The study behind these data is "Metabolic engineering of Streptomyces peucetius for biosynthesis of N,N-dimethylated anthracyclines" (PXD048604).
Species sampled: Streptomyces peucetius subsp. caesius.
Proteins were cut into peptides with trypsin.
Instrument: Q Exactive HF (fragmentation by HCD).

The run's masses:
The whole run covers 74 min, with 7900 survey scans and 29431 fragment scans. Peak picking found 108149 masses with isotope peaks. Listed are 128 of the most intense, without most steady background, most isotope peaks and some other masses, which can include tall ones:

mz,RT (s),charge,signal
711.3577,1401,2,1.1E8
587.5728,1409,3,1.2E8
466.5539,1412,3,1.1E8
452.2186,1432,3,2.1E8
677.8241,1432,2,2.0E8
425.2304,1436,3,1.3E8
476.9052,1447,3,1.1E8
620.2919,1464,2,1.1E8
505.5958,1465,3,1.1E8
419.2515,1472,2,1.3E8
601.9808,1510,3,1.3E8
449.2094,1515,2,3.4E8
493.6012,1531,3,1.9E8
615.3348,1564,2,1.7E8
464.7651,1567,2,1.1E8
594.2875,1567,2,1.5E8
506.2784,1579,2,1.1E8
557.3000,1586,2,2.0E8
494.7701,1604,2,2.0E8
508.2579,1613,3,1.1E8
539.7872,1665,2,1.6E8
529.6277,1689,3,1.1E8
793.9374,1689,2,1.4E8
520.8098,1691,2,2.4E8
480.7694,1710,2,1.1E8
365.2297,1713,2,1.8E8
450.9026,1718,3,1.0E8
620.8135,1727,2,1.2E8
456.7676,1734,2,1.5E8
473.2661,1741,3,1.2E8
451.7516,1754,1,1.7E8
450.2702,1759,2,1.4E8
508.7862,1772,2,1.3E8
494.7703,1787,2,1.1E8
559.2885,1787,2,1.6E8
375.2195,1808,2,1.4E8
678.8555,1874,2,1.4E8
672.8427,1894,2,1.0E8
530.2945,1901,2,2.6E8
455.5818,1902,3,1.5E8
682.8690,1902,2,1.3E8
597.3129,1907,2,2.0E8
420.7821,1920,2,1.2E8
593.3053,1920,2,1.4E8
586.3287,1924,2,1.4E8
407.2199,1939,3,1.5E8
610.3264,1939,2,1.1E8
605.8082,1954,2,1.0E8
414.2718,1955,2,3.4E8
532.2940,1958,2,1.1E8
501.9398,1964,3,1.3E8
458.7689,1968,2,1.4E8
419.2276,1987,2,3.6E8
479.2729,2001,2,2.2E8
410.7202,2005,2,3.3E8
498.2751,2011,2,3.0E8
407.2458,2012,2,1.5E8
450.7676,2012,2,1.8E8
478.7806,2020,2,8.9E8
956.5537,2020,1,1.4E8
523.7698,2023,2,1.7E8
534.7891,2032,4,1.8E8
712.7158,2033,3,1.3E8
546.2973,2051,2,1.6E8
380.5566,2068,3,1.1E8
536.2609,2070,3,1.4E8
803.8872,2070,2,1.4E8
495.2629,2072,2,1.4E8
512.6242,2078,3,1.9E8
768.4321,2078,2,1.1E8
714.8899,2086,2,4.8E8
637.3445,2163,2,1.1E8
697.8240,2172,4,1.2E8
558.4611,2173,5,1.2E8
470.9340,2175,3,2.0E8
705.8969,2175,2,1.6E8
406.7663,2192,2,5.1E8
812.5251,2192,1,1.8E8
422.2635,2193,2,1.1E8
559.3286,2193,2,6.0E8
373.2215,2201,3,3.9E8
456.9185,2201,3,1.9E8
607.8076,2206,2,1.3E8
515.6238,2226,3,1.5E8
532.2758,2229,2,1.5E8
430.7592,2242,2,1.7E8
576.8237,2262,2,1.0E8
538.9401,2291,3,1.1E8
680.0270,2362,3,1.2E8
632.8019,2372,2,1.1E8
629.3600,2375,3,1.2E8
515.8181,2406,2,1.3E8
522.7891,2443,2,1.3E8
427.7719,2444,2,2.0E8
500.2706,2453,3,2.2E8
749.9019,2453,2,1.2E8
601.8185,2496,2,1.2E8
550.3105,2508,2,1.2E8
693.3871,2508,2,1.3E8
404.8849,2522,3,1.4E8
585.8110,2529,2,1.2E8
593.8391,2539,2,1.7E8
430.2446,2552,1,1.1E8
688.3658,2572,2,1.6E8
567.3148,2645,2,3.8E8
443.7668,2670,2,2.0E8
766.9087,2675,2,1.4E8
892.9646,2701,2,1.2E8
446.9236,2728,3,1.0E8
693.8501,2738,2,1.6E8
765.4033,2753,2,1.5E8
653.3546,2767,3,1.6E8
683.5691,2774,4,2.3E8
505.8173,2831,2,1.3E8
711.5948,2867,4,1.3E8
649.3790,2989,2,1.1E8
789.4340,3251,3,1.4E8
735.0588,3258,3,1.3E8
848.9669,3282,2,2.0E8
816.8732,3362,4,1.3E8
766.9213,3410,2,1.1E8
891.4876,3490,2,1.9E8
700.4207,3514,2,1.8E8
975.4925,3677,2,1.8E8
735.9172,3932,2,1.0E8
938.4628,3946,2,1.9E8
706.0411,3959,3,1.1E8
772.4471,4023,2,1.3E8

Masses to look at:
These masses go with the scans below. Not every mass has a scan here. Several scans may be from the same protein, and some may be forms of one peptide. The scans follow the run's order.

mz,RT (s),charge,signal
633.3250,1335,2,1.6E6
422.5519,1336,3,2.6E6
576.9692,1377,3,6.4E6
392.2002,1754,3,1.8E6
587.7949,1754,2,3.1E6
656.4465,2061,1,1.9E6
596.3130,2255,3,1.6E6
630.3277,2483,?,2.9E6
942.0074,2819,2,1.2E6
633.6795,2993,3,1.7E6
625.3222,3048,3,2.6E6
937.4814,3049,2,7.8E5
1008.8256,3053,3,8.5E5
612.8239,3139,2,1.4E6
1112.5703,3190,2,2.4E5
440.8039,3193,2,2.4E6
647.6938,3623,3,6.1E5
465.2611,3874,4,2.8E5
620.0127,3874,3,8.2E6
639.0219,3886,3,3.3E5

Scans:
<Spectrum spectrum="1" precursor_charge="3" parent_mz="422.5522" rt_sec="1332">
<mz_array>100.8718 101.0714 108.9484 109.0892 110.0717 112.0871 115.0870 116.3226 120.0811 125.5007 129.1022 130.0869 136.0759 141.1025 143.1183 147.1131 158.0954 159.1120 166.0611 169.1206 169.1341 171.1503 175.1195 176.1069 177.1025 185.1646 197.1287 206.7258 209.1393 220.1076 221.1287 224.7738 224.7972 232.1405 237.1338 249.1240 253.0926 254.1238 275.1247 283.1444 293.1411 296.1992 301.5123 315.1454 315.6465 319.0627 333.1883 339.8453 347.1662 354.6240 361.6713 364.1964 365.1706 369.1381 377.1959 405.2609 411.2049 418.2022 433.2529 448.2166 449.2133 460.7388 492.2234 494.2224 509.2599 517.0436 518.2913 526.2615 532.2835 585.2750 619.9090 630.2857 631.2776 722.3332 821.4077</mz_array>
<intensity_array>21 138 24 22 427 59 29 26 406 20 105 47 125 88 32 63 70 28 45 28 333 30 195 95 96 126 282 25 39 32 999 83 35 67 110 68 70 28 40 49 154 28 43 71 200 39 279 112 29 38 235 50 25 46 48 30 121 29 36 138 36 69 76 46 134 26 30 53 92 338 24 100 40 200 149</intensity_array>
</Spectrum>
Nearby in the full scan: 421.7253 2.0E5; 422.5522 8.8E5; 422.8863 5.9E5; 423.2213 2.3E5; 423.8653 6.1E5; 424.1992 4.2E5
Explained peaks: 110.07 [imm. H]; 112.09 [imm. R-NH3]; 120.08 [imm. F]; 158.10 [y1-NH3]; 169.13 [int(PV-CO)]; 175.12 [y1]; 197.13 [int(PV)]; 209.14 [int(VH-CO)]; 221.13 [a2]; 237.13 [int(VH)]; 249.12 [b2]; 253.09 [int(HD)]; 275.12 [int(HH)]; 293.14 [y5²⁺]; 296.20 [int(PVV)]; 333.19 [y3]; 339.85 [y9³⁺]; 361.67 [y6²⁺]; 411.20 [y7²⁺]; 433.25 [int(PVVH)]; 448.22 [y4]; 460.74 [y8²⁺]; 585.28 [y5]; 722.33 [y6]; 821.41 [y7]
Peptide: TFPVVHHDGTR (99%)

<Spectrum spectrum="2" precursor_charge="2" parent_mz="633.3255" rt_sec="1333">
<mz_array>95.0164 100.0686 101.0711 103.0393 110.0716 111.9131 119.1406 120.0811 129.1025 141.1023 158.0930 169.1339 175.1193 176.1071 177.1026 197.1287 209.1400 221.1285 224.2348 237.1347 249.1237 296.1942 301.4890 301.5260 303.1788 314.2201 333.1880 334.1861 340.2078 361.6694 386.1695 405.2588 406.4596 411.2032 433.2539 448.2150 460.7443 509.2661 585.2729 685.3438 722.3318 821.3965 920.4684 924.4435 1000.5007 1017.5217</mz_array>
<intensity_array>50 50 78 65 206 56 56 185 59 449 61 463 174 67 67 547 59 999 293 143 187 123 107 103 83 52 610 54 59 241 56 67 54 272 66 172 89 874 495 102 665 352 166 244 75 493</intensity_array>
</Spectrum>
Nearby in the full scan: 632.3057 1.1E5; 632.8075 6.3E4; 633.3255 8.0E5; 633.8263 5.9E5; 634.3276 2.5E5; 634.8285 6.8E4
The same neutral mass as scan 1, in a different charge state and at about the same time. The peaks in common include scan 1's y1, y3, y4, y5, y6, y6²⁺, y7 and y7²⁺.
Explained peaks: 110.07 [imm. H]; 120.08 [imm. F]; 158.09 [y1-NH3]; 169.13 [int(PV-CO)]; 175.12 [y1]; 197.13 [int(PV)]; 209.14 [int(VH-CO)]; 221.13 [a2]; 237.13 [int(VH)]; 249.12 [b2]; 296.19 [int(PVV)]; 333.19 [y3]; 361.67 [y6²⁺]; 411.20 [y7²⁺]; 433.25 [int(PVVH)]; 448.22 [y4]; 509.27 [y9²⁺]; 585.27 [y5]; 685.34 [int(PVVHHD)]; 722.33 [y6]; 821.40 [y7]; 920.47 [y8]; 1000.50 [y9-NH3]; 1017.52 [y9]
Peptide: TFPVVHHDGTR (99%)

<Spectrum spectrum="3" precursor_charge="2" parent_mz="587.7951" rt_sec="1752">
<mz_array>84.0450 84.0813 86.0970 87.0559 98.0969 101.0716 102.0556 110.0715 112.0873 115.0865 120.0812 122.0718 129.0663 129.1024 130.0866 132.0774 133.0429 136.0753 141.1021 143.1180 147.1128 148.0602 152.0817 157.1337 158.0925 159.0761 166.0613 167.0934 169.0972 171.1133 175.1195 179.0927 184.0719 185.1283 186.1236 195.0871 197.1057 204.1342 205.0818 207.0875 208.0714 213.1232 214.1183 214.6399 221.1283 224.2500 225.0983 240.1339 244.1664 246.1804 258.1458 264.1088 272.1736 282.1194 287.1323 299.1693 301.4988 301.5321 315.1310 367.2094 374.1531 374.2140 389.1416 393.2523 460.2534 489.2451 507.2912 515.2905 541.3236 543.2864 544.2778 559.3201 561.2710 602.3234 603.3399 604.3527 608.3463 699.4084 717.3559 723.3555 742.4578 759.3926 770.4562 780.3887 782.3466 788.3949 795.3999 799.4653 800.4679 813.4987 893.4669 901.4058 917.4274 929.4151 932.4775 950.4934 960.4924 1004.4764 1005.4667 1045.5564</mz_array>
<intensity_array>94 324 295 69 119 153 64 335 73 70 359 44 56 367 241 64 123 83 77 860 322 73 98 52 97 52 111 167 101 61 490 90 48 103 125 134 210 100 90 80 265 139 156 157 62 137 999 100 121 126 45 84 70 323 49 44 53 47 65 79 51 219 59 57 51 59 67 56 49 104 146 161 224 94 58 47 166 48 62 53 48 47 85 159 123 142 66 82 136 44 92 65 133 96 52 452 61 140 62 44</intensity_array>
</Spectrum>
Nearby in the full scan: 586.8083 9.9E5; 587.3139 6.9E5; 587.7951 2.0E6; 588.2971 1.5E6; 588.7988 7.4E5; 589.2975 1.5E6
Explained peaks: 84.08 [imm. K-NH3]; 86.10 [imm. L/I]; 110.07 [imm. H]; 120.08 [imm. F]; 129.10 [y1-H2O]; 130.09 [y1-NH3]; 147.11 [y1]; 197.11 [a2]; 207.09 [b2-H2O]; 225.10 [b2]; 246.18 [y2]; 264.11 [b3-H2O]; 282.12 [b3]; 393.25 [y3]; 507.29 [y5]; 544.28 [y11²⁺]; 608.35 [y6]; 723.36 [y7]; 780.39 [y8]; 782.35 [b9]; 893.47 [y9]; 929.42 [b10]; 932.48 [y10-H2O]; 950.49 [y10]
Peptide: SHGLGDTGGFVK (99%)

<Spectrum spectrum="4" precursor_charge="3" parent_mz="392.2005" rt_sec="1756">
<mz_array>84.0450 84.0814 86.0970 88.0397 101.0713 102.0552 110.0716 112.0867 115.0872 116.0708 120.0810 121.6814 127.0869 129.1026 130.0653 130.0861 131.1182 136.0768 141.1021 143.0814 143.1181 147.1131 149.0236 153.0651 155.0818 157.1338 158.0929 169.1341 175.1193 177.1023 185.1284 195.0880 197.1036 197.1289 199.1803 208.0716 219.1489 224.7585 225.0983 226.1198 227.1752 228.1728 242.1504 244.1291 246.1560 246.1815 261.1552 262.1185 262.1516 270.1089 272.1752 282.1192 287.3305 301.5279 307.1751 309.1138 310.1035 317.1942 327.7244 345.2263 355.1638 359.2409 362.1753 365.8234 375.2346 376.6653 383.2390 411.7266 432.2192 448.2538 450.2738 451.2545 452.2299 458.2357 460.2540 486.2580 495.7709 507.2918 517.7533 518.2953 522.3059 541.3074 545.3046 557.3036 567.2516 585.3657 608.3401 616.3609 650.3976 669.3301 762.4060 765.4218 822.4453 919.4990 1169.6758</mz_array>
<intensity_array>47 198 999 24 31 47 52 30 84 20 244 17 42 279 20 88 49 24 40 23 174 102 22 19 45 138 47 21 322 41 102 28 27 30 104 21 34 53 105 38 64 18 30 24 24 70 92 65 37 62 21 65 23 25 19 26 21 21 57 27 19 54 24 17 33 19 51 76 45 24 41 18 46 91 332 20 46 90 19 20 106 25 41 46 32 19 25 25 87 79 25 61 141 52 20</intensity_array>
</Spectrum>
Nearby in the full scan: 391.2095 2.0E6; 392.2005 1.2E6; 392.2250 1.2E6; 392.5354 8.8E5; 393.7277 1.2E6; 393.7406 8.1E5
The same neutral mass as scan 3, at another charge and at about the same time. Recurring here: that scan's b2, b3, y1, y2, y5 and y6.
Explained peaks: 84.08 [imm. K-NH3]; 86.10 [imm. L/I]; 88.04 [imm. D]; 110.07 [imm. H]; 120.08 [imm. F]; 129.10 [y1-H2O]; 130.09 [y1-NH3]; 147.11 [y1]; 197.10 [a2]; 197.13 [y3²⁺]; 225.10 [b2]; 228.17 [y2-H2O]; 246.18 [y2]; 262.12 [int(GGF)]; 282.12 [b3]; 450.27 [y4]; 452.23 [b5]; 507.29 [y5]; 567.25 [b6]; 608.34 [y6]
Peptide: SHGLGDTGGFVK (99%)
Likely interfering peptide: IAAPGDKYLAR (3+, m/z 392.23): 175.12 [y1]; 185.13 [b2]; 246.16 [y2]; 359.24 [y3]; 522.31 [y4]; 650.40 [y5]; 765.42 [y6]; 822.45 [y7]; 919.50 [y8]

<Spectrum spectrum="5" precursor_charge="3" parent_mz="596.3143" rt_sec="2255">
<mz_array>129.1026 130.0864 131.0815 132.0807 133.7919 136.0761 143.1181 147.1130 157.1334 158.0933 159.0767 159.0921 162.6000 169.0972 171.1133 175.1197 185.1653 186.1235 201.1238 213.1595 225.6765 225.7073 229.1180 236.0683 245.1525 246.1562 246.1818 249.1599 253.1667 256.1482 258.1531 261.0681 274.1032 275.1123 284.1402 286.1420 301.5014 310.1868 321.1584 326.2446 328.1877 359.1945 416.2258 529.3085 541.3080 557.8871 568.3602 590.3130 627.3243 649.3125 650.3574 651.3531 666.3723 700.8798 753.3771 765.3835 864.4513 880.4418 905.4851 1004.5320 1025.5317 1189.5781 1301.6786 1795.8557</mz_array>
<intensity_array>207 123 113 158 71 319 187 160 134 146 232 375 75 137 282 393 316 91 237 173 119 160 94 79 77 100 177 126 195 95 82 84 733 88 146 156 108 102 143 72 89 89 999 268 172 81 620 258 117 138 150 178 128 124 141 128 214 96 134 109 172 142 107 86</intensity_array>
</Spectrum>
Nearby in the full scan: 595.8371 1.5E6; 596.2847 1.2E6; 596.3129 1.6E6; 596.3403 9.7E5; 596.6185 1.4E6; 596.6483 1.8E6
Explained peaks: nothing assigned
Peptide: not identified

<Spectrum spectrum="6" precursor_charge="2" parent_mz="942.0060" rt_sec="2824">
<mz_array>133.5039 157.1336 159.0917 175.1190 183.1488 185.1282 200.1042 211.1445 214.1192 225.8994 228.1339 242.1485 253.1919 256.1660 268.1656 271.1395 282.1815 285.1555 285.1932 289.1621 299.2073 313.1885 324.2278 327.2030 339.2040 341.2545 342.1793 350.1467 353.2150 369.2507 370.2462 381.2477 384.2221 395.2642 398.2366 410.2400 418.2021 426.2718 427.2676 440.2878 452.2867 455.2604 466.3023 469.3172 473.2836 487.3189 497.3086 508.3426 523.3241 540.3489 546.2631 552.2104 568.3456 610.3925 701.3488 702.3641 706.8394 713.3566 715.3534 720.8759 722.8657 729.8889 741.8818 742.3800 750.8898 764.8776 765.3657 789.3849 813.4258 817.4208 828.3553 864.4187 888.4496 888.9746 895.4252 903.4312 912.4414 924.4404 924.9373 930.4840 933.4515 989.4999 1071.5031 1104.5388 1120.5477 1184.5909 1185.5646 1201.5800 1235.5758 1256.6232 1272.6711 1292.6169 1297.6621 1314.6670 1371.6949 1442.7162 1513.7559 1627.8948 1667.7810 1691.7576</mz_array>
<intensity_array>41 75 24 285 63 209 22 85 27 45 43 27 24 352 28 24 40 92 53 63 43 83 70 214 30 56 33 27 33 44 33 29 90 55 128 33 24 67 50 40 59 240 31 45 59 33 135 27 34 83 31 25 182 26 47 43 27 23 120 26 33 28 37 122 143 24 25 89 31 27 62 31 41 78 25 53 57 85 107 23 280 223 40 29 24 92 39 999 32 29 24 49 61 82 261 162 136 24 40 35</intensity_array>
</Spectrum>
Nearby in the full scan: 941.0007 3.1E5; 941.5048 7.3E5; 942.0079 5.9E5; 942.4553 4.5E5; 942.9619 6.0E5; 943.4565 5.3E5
Explained peaks: 157.13 [a2]; 175.12 [y1]; 183.15 [int(LP-CO)]; 185.13 [b2]; 200.10 [int(AAG)]; 211.14 [int(LP)]; 228.13 [int(VQ)]; 242.15 [int(AGL)]; 256.17 [b3]; 268.17 [int(GLP)]; 285.16 [int(GVQ)]; 289.16 [y2]; 313.19 [int(IAAG)]; 327.20 [int(AAIA)]; 339.20 [int(AGLP)]; 341.25 [a4]; 369.25 [b4]; 418.20 [y3]; 440.29 [b5]; 540.35 [a7]; 546.26 [y4]; 568.35 [b7]; 713.36 [y14-NH3²⁺]; 789.38 [y7]; 888.45 [y8]; 989.50 [y9]; 1104.54 [y10]; 1201.58 [y11]; 1314.67 [y12]; 1371.69 [y13]; 1442.72 [y14]; 1513.76 [y15]
Peptide: IAAIAAGLPDTVSGVQENR selected as M+1 (99%)

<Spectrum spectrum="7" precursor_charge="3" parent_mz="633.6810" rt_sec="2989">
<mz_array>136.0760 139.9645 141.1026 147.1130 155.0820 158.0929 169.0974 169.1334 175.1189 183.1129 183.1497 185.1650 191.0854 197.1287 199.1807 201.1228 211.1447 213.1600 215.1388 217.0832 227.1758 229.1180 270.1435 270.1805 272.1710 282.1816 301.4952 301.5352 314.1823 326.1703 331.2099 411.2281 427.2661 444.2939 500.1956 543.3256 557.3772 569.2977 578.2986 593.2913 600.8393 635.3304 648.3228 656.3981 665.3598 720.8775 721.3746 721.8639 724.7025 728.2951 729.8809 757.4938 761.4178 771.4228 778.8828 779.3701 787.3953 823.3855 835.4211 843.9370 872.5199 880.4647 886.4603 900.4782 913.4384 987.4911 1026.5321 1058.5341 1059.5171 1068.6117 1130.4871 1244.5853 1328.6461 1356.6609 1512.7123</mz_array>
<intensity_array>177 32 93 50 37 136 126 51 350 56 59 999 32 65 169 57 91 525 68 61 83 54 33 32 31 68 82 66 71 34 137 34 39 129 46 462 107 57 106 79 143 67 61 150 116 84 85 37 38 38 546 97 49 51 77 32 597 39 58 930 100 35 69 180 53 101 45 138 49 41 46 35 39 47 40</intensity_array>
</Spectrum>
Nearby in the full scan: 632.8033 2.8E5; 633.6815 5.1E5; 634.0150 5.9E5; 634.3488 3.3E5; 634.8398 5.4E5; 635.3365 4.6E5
Explained peaks: 158.09 [y1-NH3]; 175.12 [y1]; 183.11 [int(TV-H2O)]; 185.17 [a2]; 199.18 [int(LL-CO)]; 201.12 [int(TV)]; 213.16 [b2]; 217.08 [int(DT)]; 227.18 [int(LL)]; 229.12 [int(LD)]; 270.18 [int(LGV)]; 314.18 [y3-NH3]; 331.21 [y3]; 427.27 [y4-NH3]; 444.29 [y4]; 543.33 [y10²⁺]; 557.38 [y5]; 600.84 [y11²⁺]; 665.36 [y12²⁺]; 720.88 [y13-H2O²⁺]; 721.37 [y13-NH3²⁺]; 729.88 [y13²⁺]; 757.49 [y7]; 778.88 [y14-NH3²⁺]; 787.40 [y14²⁺]; 835.42 [y15-NH3²⁺]; 843.94 [y15²⁺]; 872.52 [y8]; 900.48 [y16²⁺]; 1068.61 [y10-NH3]
Peptide: VLLDEEDGRDTVLLGVR (99%)

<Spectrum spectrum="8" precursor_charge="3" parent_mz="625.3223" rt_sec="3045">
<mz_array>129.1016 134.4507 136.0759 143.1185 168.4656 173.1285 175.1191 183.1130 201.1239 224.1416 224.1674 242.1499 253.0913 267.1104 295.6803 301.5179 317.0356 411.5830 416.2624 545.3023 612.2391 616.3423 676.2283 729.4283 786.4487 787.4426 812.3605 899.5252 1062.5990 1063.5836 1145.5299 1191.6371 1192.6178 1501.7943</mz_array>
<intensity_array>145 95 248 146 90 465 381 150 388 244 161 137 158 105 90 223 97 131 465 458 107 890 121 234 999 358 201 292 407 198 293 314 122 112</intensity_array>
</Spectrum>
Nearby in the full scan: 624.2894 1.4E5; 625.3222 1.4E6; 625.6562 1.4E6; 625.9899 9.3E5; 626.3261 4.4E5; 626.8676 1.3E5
Explained peaks: 136.08 [imm. Y]; 173.13 [a2]; 175.12 [y1]; 183.11 [b2-H2O]; 201.12 [b2]; 242.15 [int(LQ)]; 253.09 [int(DH)]; 267.11 [int(HE)]; 416.26 [y3]; 545.30 [y4]; 616.34 [y5]; 729.43 [y6]; 786.45 [y7]; 812.36 [b7]; 899.53 [y8]; 1062.60 [y9]; 1145.53 [b10]; 1191.64 [y10]
Peptide: VTVMDHEYLGLAELQR (99%)

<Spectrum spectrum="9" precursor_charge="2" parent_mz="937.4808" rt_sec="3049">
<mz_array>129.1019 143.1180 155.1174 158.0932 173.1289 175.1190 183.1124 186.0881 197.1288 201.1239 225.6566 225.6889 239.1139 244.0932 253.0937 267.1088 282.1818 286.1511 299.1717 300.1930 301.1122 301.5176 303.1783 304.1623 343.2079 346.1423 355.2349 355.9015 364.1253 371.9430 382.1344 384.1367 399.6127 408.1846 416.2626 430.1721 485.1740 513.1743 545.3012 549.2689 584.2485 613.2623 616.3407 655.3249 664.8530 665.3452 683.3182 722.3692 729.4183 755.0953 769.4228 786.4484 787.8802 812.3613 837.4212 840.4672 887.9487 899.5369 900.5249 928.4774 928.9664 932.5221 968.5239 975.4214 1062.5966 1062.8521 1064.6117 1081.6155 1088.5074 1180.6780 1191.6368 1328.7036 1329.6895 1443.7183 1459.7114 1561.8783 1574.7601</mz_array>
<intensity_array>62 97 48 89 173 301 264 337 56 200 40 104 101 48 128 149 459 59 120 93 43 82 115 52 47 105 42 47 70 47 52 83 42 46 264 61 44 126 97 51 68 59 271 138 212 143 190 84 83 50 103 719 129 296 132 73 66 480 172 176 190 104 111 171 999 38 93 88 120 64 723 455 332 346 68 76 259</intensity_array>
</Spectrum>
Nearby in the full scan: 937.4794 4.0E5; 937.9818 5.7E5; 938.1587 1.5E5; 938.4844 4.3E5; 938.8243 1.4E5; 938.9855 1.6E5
The same neutral mass as scan 8, at another charge and at about the same time. The peaks in common include that scan's y3, y4, y5, y6, y7, y8, y9 and y10.
Explained peaks: 158.09 [y1-NH3]; 173.13 [a2]; 175.12 [y1]; 183.11 [b2-H2O]; 201.12 [b2]; 239.11 [int(HE-CO)]; 253.09 [int(DH)]; 267.11 [int(HE)]; 282.18 [b3-H2O]; 286.15 [y2-NH3]; 300.19 [b3]; 303.18 [y2]; 346.14 [int(VMD)]; 355.23 [int(LGLA)]; 364.13 [int(DHE-H2O)]; 382.13 [int(DHE)]; 384.14 [int(MDH)]; 416.26 [y3]; 430.17 [int(HEY)]; 513.17 [int(MDHE)]; 545.30 [y4]; 616.34 [y5]; 655.32 [a6]; 664.85 [y11²⁺]; 683.32 [b6]; 722.37 [y12²⁺]; 729.42 [y6]; 769.42 [y7-NH3]; 786.45 [y7]; 787.88 [y13²⁺]; 812.36 [b7]; 837.42 [y14²⁺]; 887.95 [y15²⁺]; 899.54 [y8]; 928.48 [precursor-H2O²⁺]; 928.97 [precursor-NH3²⁺]; 975.42 [b8]; 1062.60 [y9]; 1088.51 [b9]; 1191.64 [y10]; 1328.70 [y11]; 1443.72 [y12]; 1574.76 [y13]
Peptide: VTVMDHEYLGLAELQR (99%)

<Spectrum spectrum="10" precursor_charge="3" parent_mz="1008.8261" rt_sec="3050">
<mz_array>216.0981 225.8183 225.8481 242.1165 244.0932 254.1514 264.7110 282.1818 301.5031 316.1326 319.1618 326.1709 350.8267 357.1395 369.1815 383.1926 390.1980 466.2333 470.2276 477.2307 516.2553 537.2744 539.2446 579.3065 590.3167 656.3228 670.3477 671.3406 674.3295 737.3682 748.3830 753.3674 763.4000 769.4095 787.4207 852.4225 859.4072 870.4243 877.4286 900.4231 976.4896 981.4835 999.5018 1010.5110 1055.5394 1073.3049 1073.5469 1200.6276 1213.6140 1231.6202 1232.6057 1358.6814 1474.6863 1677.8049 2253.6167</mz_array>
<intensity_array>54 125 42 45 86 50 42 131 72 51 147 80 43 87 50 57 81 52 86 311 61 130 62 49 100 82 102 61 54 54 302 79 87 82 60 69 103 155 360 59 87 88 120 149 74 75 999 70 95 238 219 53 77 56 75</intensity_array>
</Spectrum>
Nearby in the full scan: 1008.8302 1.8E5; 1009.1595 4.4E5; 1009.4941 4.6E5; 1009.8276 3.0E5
Explained peaks: 216.10 [int(TN)]; 244.09 [int(NE)]; 282.18 [b3-H2O]; 319.16 [y3]; 326.17 [int(PVE)]; 383.19 [int(PVEG)]; 390.20 [y4]; 477.23 [y5]; 537.27 [y11²⁺]; 590.32 [y6]; 656.32 [b7-H2O]; 674.33 [b7]; 748.38 [y8]; 769.41 [b8-H2O]; 787.42 [b8]; 859.41 [y9-H2O]; 877.43 [y9]; 976.49 [y10]; 999.50 [b10-H2O]; 1055.54 [y11-H2O]; 1073.55 [y11]; 1213.61 [y13-H2O]; 1231.62 [y13]; 1474.69 [y15]
Peptide: VTVTDGTLTEVTMTTNEGTPVEGTLSADGK (90%)

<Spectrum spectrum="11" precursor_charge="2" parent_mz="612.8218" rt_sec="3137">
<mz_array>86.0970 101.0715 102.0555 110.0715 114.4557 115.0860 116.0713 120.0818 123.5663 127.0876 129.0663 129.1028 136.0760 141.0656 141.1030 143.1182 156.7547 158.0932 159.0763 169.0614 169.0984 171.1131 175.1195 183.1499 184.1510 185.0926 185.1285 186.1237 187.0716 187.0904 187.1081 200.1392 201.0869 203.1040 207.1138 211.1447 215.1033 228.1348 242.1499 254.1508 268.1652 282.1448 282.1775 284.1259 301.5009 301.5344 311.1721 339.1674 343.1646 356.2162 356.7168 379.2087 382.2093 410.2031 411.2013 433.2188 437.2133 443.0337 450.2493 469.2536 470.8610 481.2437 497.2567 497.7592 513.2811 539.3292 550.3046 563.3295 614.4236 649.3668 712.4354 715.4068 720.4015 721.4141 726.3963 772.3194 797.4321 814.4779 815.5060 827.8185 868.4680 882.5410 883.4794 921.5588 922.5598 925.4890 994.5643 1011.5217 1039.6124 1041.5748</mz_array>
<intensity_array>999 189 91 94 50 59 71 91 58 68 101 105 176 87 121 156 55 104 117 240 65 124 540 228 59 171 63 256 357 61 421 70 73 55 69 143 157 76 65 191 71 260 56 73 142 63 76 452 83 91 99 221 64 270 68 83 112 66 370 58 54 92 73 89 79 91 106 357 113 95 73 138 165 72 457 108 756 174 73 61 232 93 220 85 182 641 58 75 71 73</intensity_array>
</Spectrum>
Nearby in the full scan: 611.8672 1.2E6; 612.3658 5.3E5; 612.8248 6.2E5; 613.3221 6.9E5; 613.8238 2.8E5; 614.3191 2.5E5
Explained peaks: 86.10 [imm. L/I]; 101.07 [int(GA-CO)]; 102.06 [a1]; 120.08 [imm. F]; 129.07 [int(GA)]; 136.08 [imm. Y]; 143.12 [int(GL-CO)]; 158.09 [y1-NH3]; 159.08 [a2]; 169.06 [b2-H2O]; 171.11 [int(GL)]; 175.12 [y1]; 185.13 [int(LA)]; 187.07 [b2]; 228.13 [int(GLG)]; 242.15 [int(LGA)]; 282.14 [b3-H2O]; 339.17 [b4-H2O]; 379.21 [y3]; 410.20 [b5-H2O]; 433.22 [y4-NH3]; 450.25 [y4]; 481.24 [b6-H2O]; 563.33 [y5]; 726.40 [y6]; 797.43 [y7]; 868.47 [y8]; 925.49 [y9]
Peptide: EGLGAAYLAGFR (99%)
Likely interfering peptide: DVQYAVLFDR (2+, m/z 613.32): 215.10 [b2]; 343.16 [b3]; 437.21 [y3]; 649.37 [y5]; 720.40 [y6]; 1011.52 [y8]

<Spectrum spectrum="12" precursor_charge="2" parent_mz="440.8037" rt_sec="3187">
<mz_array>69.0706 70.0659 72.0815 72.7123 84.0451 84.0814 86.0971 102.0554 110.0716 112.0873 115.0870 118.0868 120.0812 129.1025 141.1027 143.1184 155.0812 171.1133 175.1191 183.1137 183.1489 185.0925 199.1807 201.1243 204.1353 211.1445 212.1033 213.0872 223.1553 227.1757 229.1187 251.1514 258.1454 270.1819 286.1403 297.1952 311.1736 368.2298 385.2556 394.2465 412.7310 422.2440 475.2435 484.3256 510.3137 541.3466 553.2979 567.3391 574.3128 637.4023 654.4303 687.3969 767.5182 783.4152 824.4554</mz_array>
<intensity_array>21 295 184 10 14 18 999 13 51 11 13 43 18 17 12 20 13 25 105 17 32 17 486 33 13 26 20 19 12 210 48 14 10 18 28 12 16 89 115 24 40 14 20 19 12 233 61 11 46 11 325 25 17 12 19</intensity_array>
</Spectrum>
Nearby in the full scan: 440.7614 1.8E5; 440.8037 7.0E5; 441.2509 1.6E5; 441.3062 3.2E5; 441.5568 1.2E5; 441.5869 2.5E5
Explained peaks: 70.07 [imm. P]; 72.08 [imm. V]; 86.10 [imm. L/I]; 112.09 [imm. R-NH3]; 143.12 [int(LG-CO)]; 171.11 [int(LG)]; 175.12 [y1]; 183.15 [int(PL-CO)]; 199.18 [a2]; 211.14 [int(PL)]; 227.18 [b2]; 270.18 [int(LGV)]; 368.23 [y3-NH3]; 385.26 [y3]; 484.33 [y4]; 541.35 [y5]; 637.40 [y6-NH3]; 654.43 [y6]; 767.52 [y7]
Peptide: LLLGVPLR (99%)
Likely interfering peptide: IDGLVHLVGGWR (3+, m/z 441.25): 229.12 [b2]; 286.14 [b3]; 475.24 [y4]; 574.31 [y5]; 687.40 [y6]; 824.46 [y7]

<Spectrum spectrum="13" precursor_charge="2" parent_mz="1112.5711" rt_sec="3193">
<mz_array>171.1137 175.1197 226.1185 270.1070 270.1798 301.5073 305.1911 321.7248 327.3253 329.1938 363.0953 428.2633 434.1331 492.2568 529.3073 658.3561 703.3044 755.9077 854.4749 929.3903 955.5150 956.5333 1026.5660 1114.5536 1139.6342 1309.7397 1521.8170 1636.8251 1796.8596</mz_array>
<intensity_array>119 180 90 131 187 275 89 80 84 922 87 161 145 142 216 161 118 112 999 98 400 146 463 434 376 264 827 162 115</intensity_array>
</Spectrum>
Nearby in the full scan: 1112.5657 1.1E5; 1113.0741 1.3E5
Explained peaks: 171.11 [b2]; 175.12 [y1]; 270.11 [int(PDG)]; 270.18 [b3]; 329.19 [y3]; 363.10 [int(SC(+57.02)D)]; 428.26 [y4]; 434.13 [int(ASC(+57.02)D)]; 529.31 [y5]; 658.36 [y6]; 703.30 [b7]; 854.47 [y8]; 955.52 [y9]; 1026.57 [y10]; 1139.63 [y11]; 1309.74 [y13]; 1521.82 [y15]; 1636.83 [y16]; 1796.86 [b18]
Peptide: IGVASC(+57.02)DPDGLLATPVETVPGR (50%); else IGVASC(+57.02)DPDGILATPVETVPGR (50%)
The I/L forms fit the peaks equally well.

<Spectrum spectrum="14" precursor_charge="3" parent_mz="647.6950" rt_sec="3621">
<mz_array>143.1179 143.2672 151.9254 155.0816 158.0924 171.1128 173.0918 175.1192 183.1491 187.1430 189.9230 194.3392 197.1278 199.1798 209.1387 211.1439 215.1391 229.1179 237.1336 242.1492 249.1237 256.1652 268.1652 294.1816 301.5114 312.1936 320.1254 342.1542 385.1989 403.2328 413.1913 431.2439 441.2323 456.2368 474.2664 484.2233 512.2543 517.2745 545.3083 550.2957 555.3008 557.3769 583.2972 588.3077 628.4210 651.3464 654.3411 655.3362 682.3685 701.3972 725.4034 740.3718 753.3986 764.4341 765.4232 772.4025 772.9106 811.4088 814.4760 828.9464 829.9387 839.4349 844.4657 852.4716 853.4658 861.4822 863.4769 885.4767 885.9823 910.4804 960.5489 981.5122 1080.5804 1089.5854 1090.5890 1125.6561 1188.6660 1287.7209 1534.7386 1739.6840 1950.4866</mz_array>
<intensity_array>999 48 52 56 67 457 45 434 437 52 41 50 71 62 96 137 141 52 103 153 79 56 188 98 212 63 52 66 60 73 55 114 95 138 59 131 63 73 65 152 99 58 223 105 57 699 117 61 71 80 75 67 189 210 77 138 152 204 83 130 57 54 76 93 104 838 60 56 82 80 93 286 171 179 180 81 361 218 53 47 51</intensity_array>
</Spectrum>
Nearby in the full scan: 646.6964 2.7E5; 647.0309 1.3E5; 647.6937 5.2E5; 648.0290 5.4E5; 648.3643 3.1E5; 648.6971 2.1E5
Explained peaks: 143.12 [a2]; 158.09 [y1-NH3]; 171.11 [b2]; 175.12 [y1]; 183.15 [int(PI-CO)]; 187.14 [int(IT-CO)]; 197.13 [int(VP)]; 209.14 [int(HV-CO)]; 211.14 [int(PI)]; 215.14 [int(IT)]; 229.12 [int(VE)]; 237.13 [int(HV)]; 242.15 [b3]; 249.12 [int(TF)]; 294.18 [int(PIT-H2O)]; 312.19 [int(PIT)]; 342.15 [int(GFH)]; 403.23 [y3]; 413.19 [int(AGFH)]; 431.24 [y7²⁺]; 517.27 [b6]; 545.31 [y9²⁺]; 550.30 [y4]; 651.35 [y5]; 654.34 [b7]; 725.40 [a8]; 753.40 [b8]; 764.43 [y6]; 844.47 [y7-NH3]; 852.47 [b9]; 861.48 [y7]; 885.98 [y16²⁺]; 960.55 [y8]; 981.51 [b10]; 1080.58 [b11]; 1089.59 [y9]; 1090.59 [y9 isotope]; 1188.67 [y10]; 1287.72 [y11]
Peptide: AVAAGFHVVEVPITFVER (99%)

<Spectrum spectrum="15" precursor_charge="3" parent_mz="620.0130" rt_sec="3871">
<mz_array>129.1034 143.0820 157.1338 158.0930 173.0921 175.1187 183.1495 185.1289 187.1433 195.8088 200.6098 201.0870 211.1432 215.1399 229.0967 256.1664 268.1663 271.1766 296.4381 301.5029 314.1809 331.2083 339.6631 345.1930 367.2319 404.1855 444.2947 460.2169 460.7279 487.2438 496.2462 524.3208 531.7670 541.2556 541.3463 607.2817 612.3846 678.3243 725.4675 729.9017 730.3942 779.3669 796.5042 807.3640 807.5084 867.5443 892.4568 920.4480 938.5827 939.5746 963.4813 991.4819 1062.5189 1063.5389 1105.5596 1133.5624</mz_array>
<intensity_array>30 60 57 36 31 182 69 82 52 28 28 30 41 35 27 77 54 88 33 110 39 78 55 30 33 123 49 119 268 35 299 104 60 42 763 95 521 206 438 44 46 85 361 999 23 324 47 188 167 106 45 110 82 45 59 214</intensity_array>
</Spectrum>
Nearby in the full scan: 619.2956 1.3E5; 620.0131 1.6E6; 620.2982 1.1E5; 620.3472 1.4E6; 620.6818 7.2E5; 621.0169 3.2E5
Explained peaks: 143.08 [int(AA)]; 157.13 [int(IA-CO)]; 158.09 [y1-NH3]; 173.09 [int(AE-CO)]; 175.12 [y1]; 183.15 [int(PI-CO)]; 185.13 [int(IA)]; 201.09 [int(AE)]; 211.14 [int(PI)]; 256.17 [int(IAA)]; 268.17 [int(PIG)]; 271.18 [y5²⁺]; 314.18 [y3-NH3]; 331.21 [y3]; 339.66 [b6²⁺]; 345.19 [b3]; 367.23 [int(PIGV)]; 404.19 [b7²⁺]; 444.29 [y4]; 460.22 [b4]; 460.73 [b8²⁺]; 487.24 [b9-H2O²⁺]; 496.25 [b9²⁺]; 524.32 [y5-NH3]; 531.77 [b10²⁺]; 541.35 [y5]; 607.28 [b5]; 612.38 [y6]; 678.32 [b6]; 725.47 [y7]; 779.37 [a7]; 796.50 [y8]; 807.36 [b7]; 867.54 [y9]; 892.46 [a8]; 920.45 [b8]; 938.58 [y10]; 991.48 [b9]; 1062.52 [b10]; 1105.56 [a11]; 1133.56 [b11]
Peptide: RTSDFAEIAAALAPIGVR (99%)

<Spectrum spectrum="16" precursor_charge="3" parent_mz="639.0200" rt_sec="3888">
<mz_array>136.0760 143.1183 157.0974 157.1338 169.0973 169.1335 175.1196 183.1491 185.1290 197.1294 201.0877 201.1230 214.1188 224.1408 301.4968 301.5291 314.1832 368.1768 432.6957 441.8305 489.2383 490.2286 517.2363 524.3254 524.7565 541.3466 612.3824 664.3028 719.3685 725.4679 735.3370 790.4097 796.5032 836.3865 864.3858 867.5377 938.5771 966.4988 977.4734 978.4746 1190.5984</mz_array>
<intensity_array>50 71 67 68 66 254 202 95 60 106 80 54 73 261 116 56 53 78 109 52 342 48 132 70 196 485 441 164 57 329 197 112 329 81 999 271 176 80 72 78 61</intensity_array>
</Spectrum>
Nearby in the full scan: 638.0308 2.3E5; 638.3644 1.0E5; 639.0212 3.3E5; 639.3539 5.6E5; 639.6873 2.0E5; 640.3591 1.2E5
Compared with scan 15, the neutral mass is about 57.02 Da heavier. The peaks in common include scan 15's y1, y5, y6, y7, y8, y9 and y10. Moved by the same mass, divided by the ion's charge: that scan's b4 to 517.24, b5 to 664.30, b6 to 735.34, b6²⁺ to 368.18, b7 to 864.39.
Explained peaks: 157.10 [int(GV)]; 157.13 [int(IA-CO)]; 169.10 [int(AP)]; 175.12 [y1]; 185.13 [int(IA)]; 201.09 [int(AE)]; 214.12 [int(AAA)]; 314.18 [y3-NH3]; 368.18 [b6²⁺]; 432.70 [b7²⁺]; 489.24 [b8²⁺]; 517.24 [b4]; 524.76 [b9²⁺]; 541.35 [y5]; 612.38 [y6]; 664.30 [b5]; 725.47 [y7]; 735.34 [b6]; 796.50 [y8]; 836.39 [a7]; 864.39 [b7]; 867.54 [y9]; 938.58 [y10]; 977.47 [b8]; 978.47 [b8 isotope]
Peptide: (+57.02)-RTSDFAEIAAALAPIGVR (65%); else RTSD(+57.02)FAEIAAALAPIGVR (5%)
Localization is not certain.

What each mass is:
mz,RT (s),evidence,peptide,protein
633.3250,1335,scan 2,TFPVVHHDGTR,-
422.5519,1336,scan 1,TFPVVHHDGTR,-
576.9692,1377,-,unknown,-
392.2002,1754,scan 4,SHGLGDTGGFVK,-
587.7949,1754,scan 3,SHGLGDTGGFVK,-
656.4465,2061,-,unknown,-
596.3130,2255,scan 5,unknown,-
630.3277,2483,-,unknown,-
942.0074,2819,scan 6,IAAIAAGLPDTVSGVQENR selected as M+1,-
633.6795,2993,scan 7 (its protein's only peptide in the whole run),VLLDEEDGRDTVLLGVR,pyrR (rests on one peptide)
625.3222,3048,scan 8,VTVMDHEYLGLAELQR,-
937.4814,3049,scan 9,VTVMDHEYLGLAELQR,-
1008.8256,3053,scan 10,VTVTDGTLTEVTMTTNEGTPVEGTLSADGK,-
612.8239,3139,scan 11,EGLGAAYLAGFR,Polyprenol monophosphomannose synthase (A0ABY6I2N9)
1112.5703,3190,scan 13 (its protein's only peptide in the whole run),IGVASC(+57.02)DPDGLLATPVETVPGR (I or L uncertain),ruvX (rests on one peptide)
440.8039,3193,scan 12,LLLGVPLR,Polyprenol monophosphomannose synthase (A0ABY6I2N9)
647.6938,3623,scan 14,AVAAGFHVVEVPITFVER,Polyprenol monophosphomannose synthase (A0ABY6I2N9)
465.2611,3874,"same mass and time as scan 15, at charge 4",RTSDFAEIAAALAPIGVR,-
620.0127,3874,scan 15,RTSDFAEIAAALAPIGVR,-
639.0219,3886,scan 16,(+57.02)-RTSDFAEIAAALAPIGVR (uncertain),-

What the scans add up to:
- Scans 11, 12 and 14: 3 peptides of Polyprenol monophosphomannose synthase (OGH68_05825, A0ABY6I2N9). These scans cover residues 86-97, 165-172 and 209-226 of its 271 residues.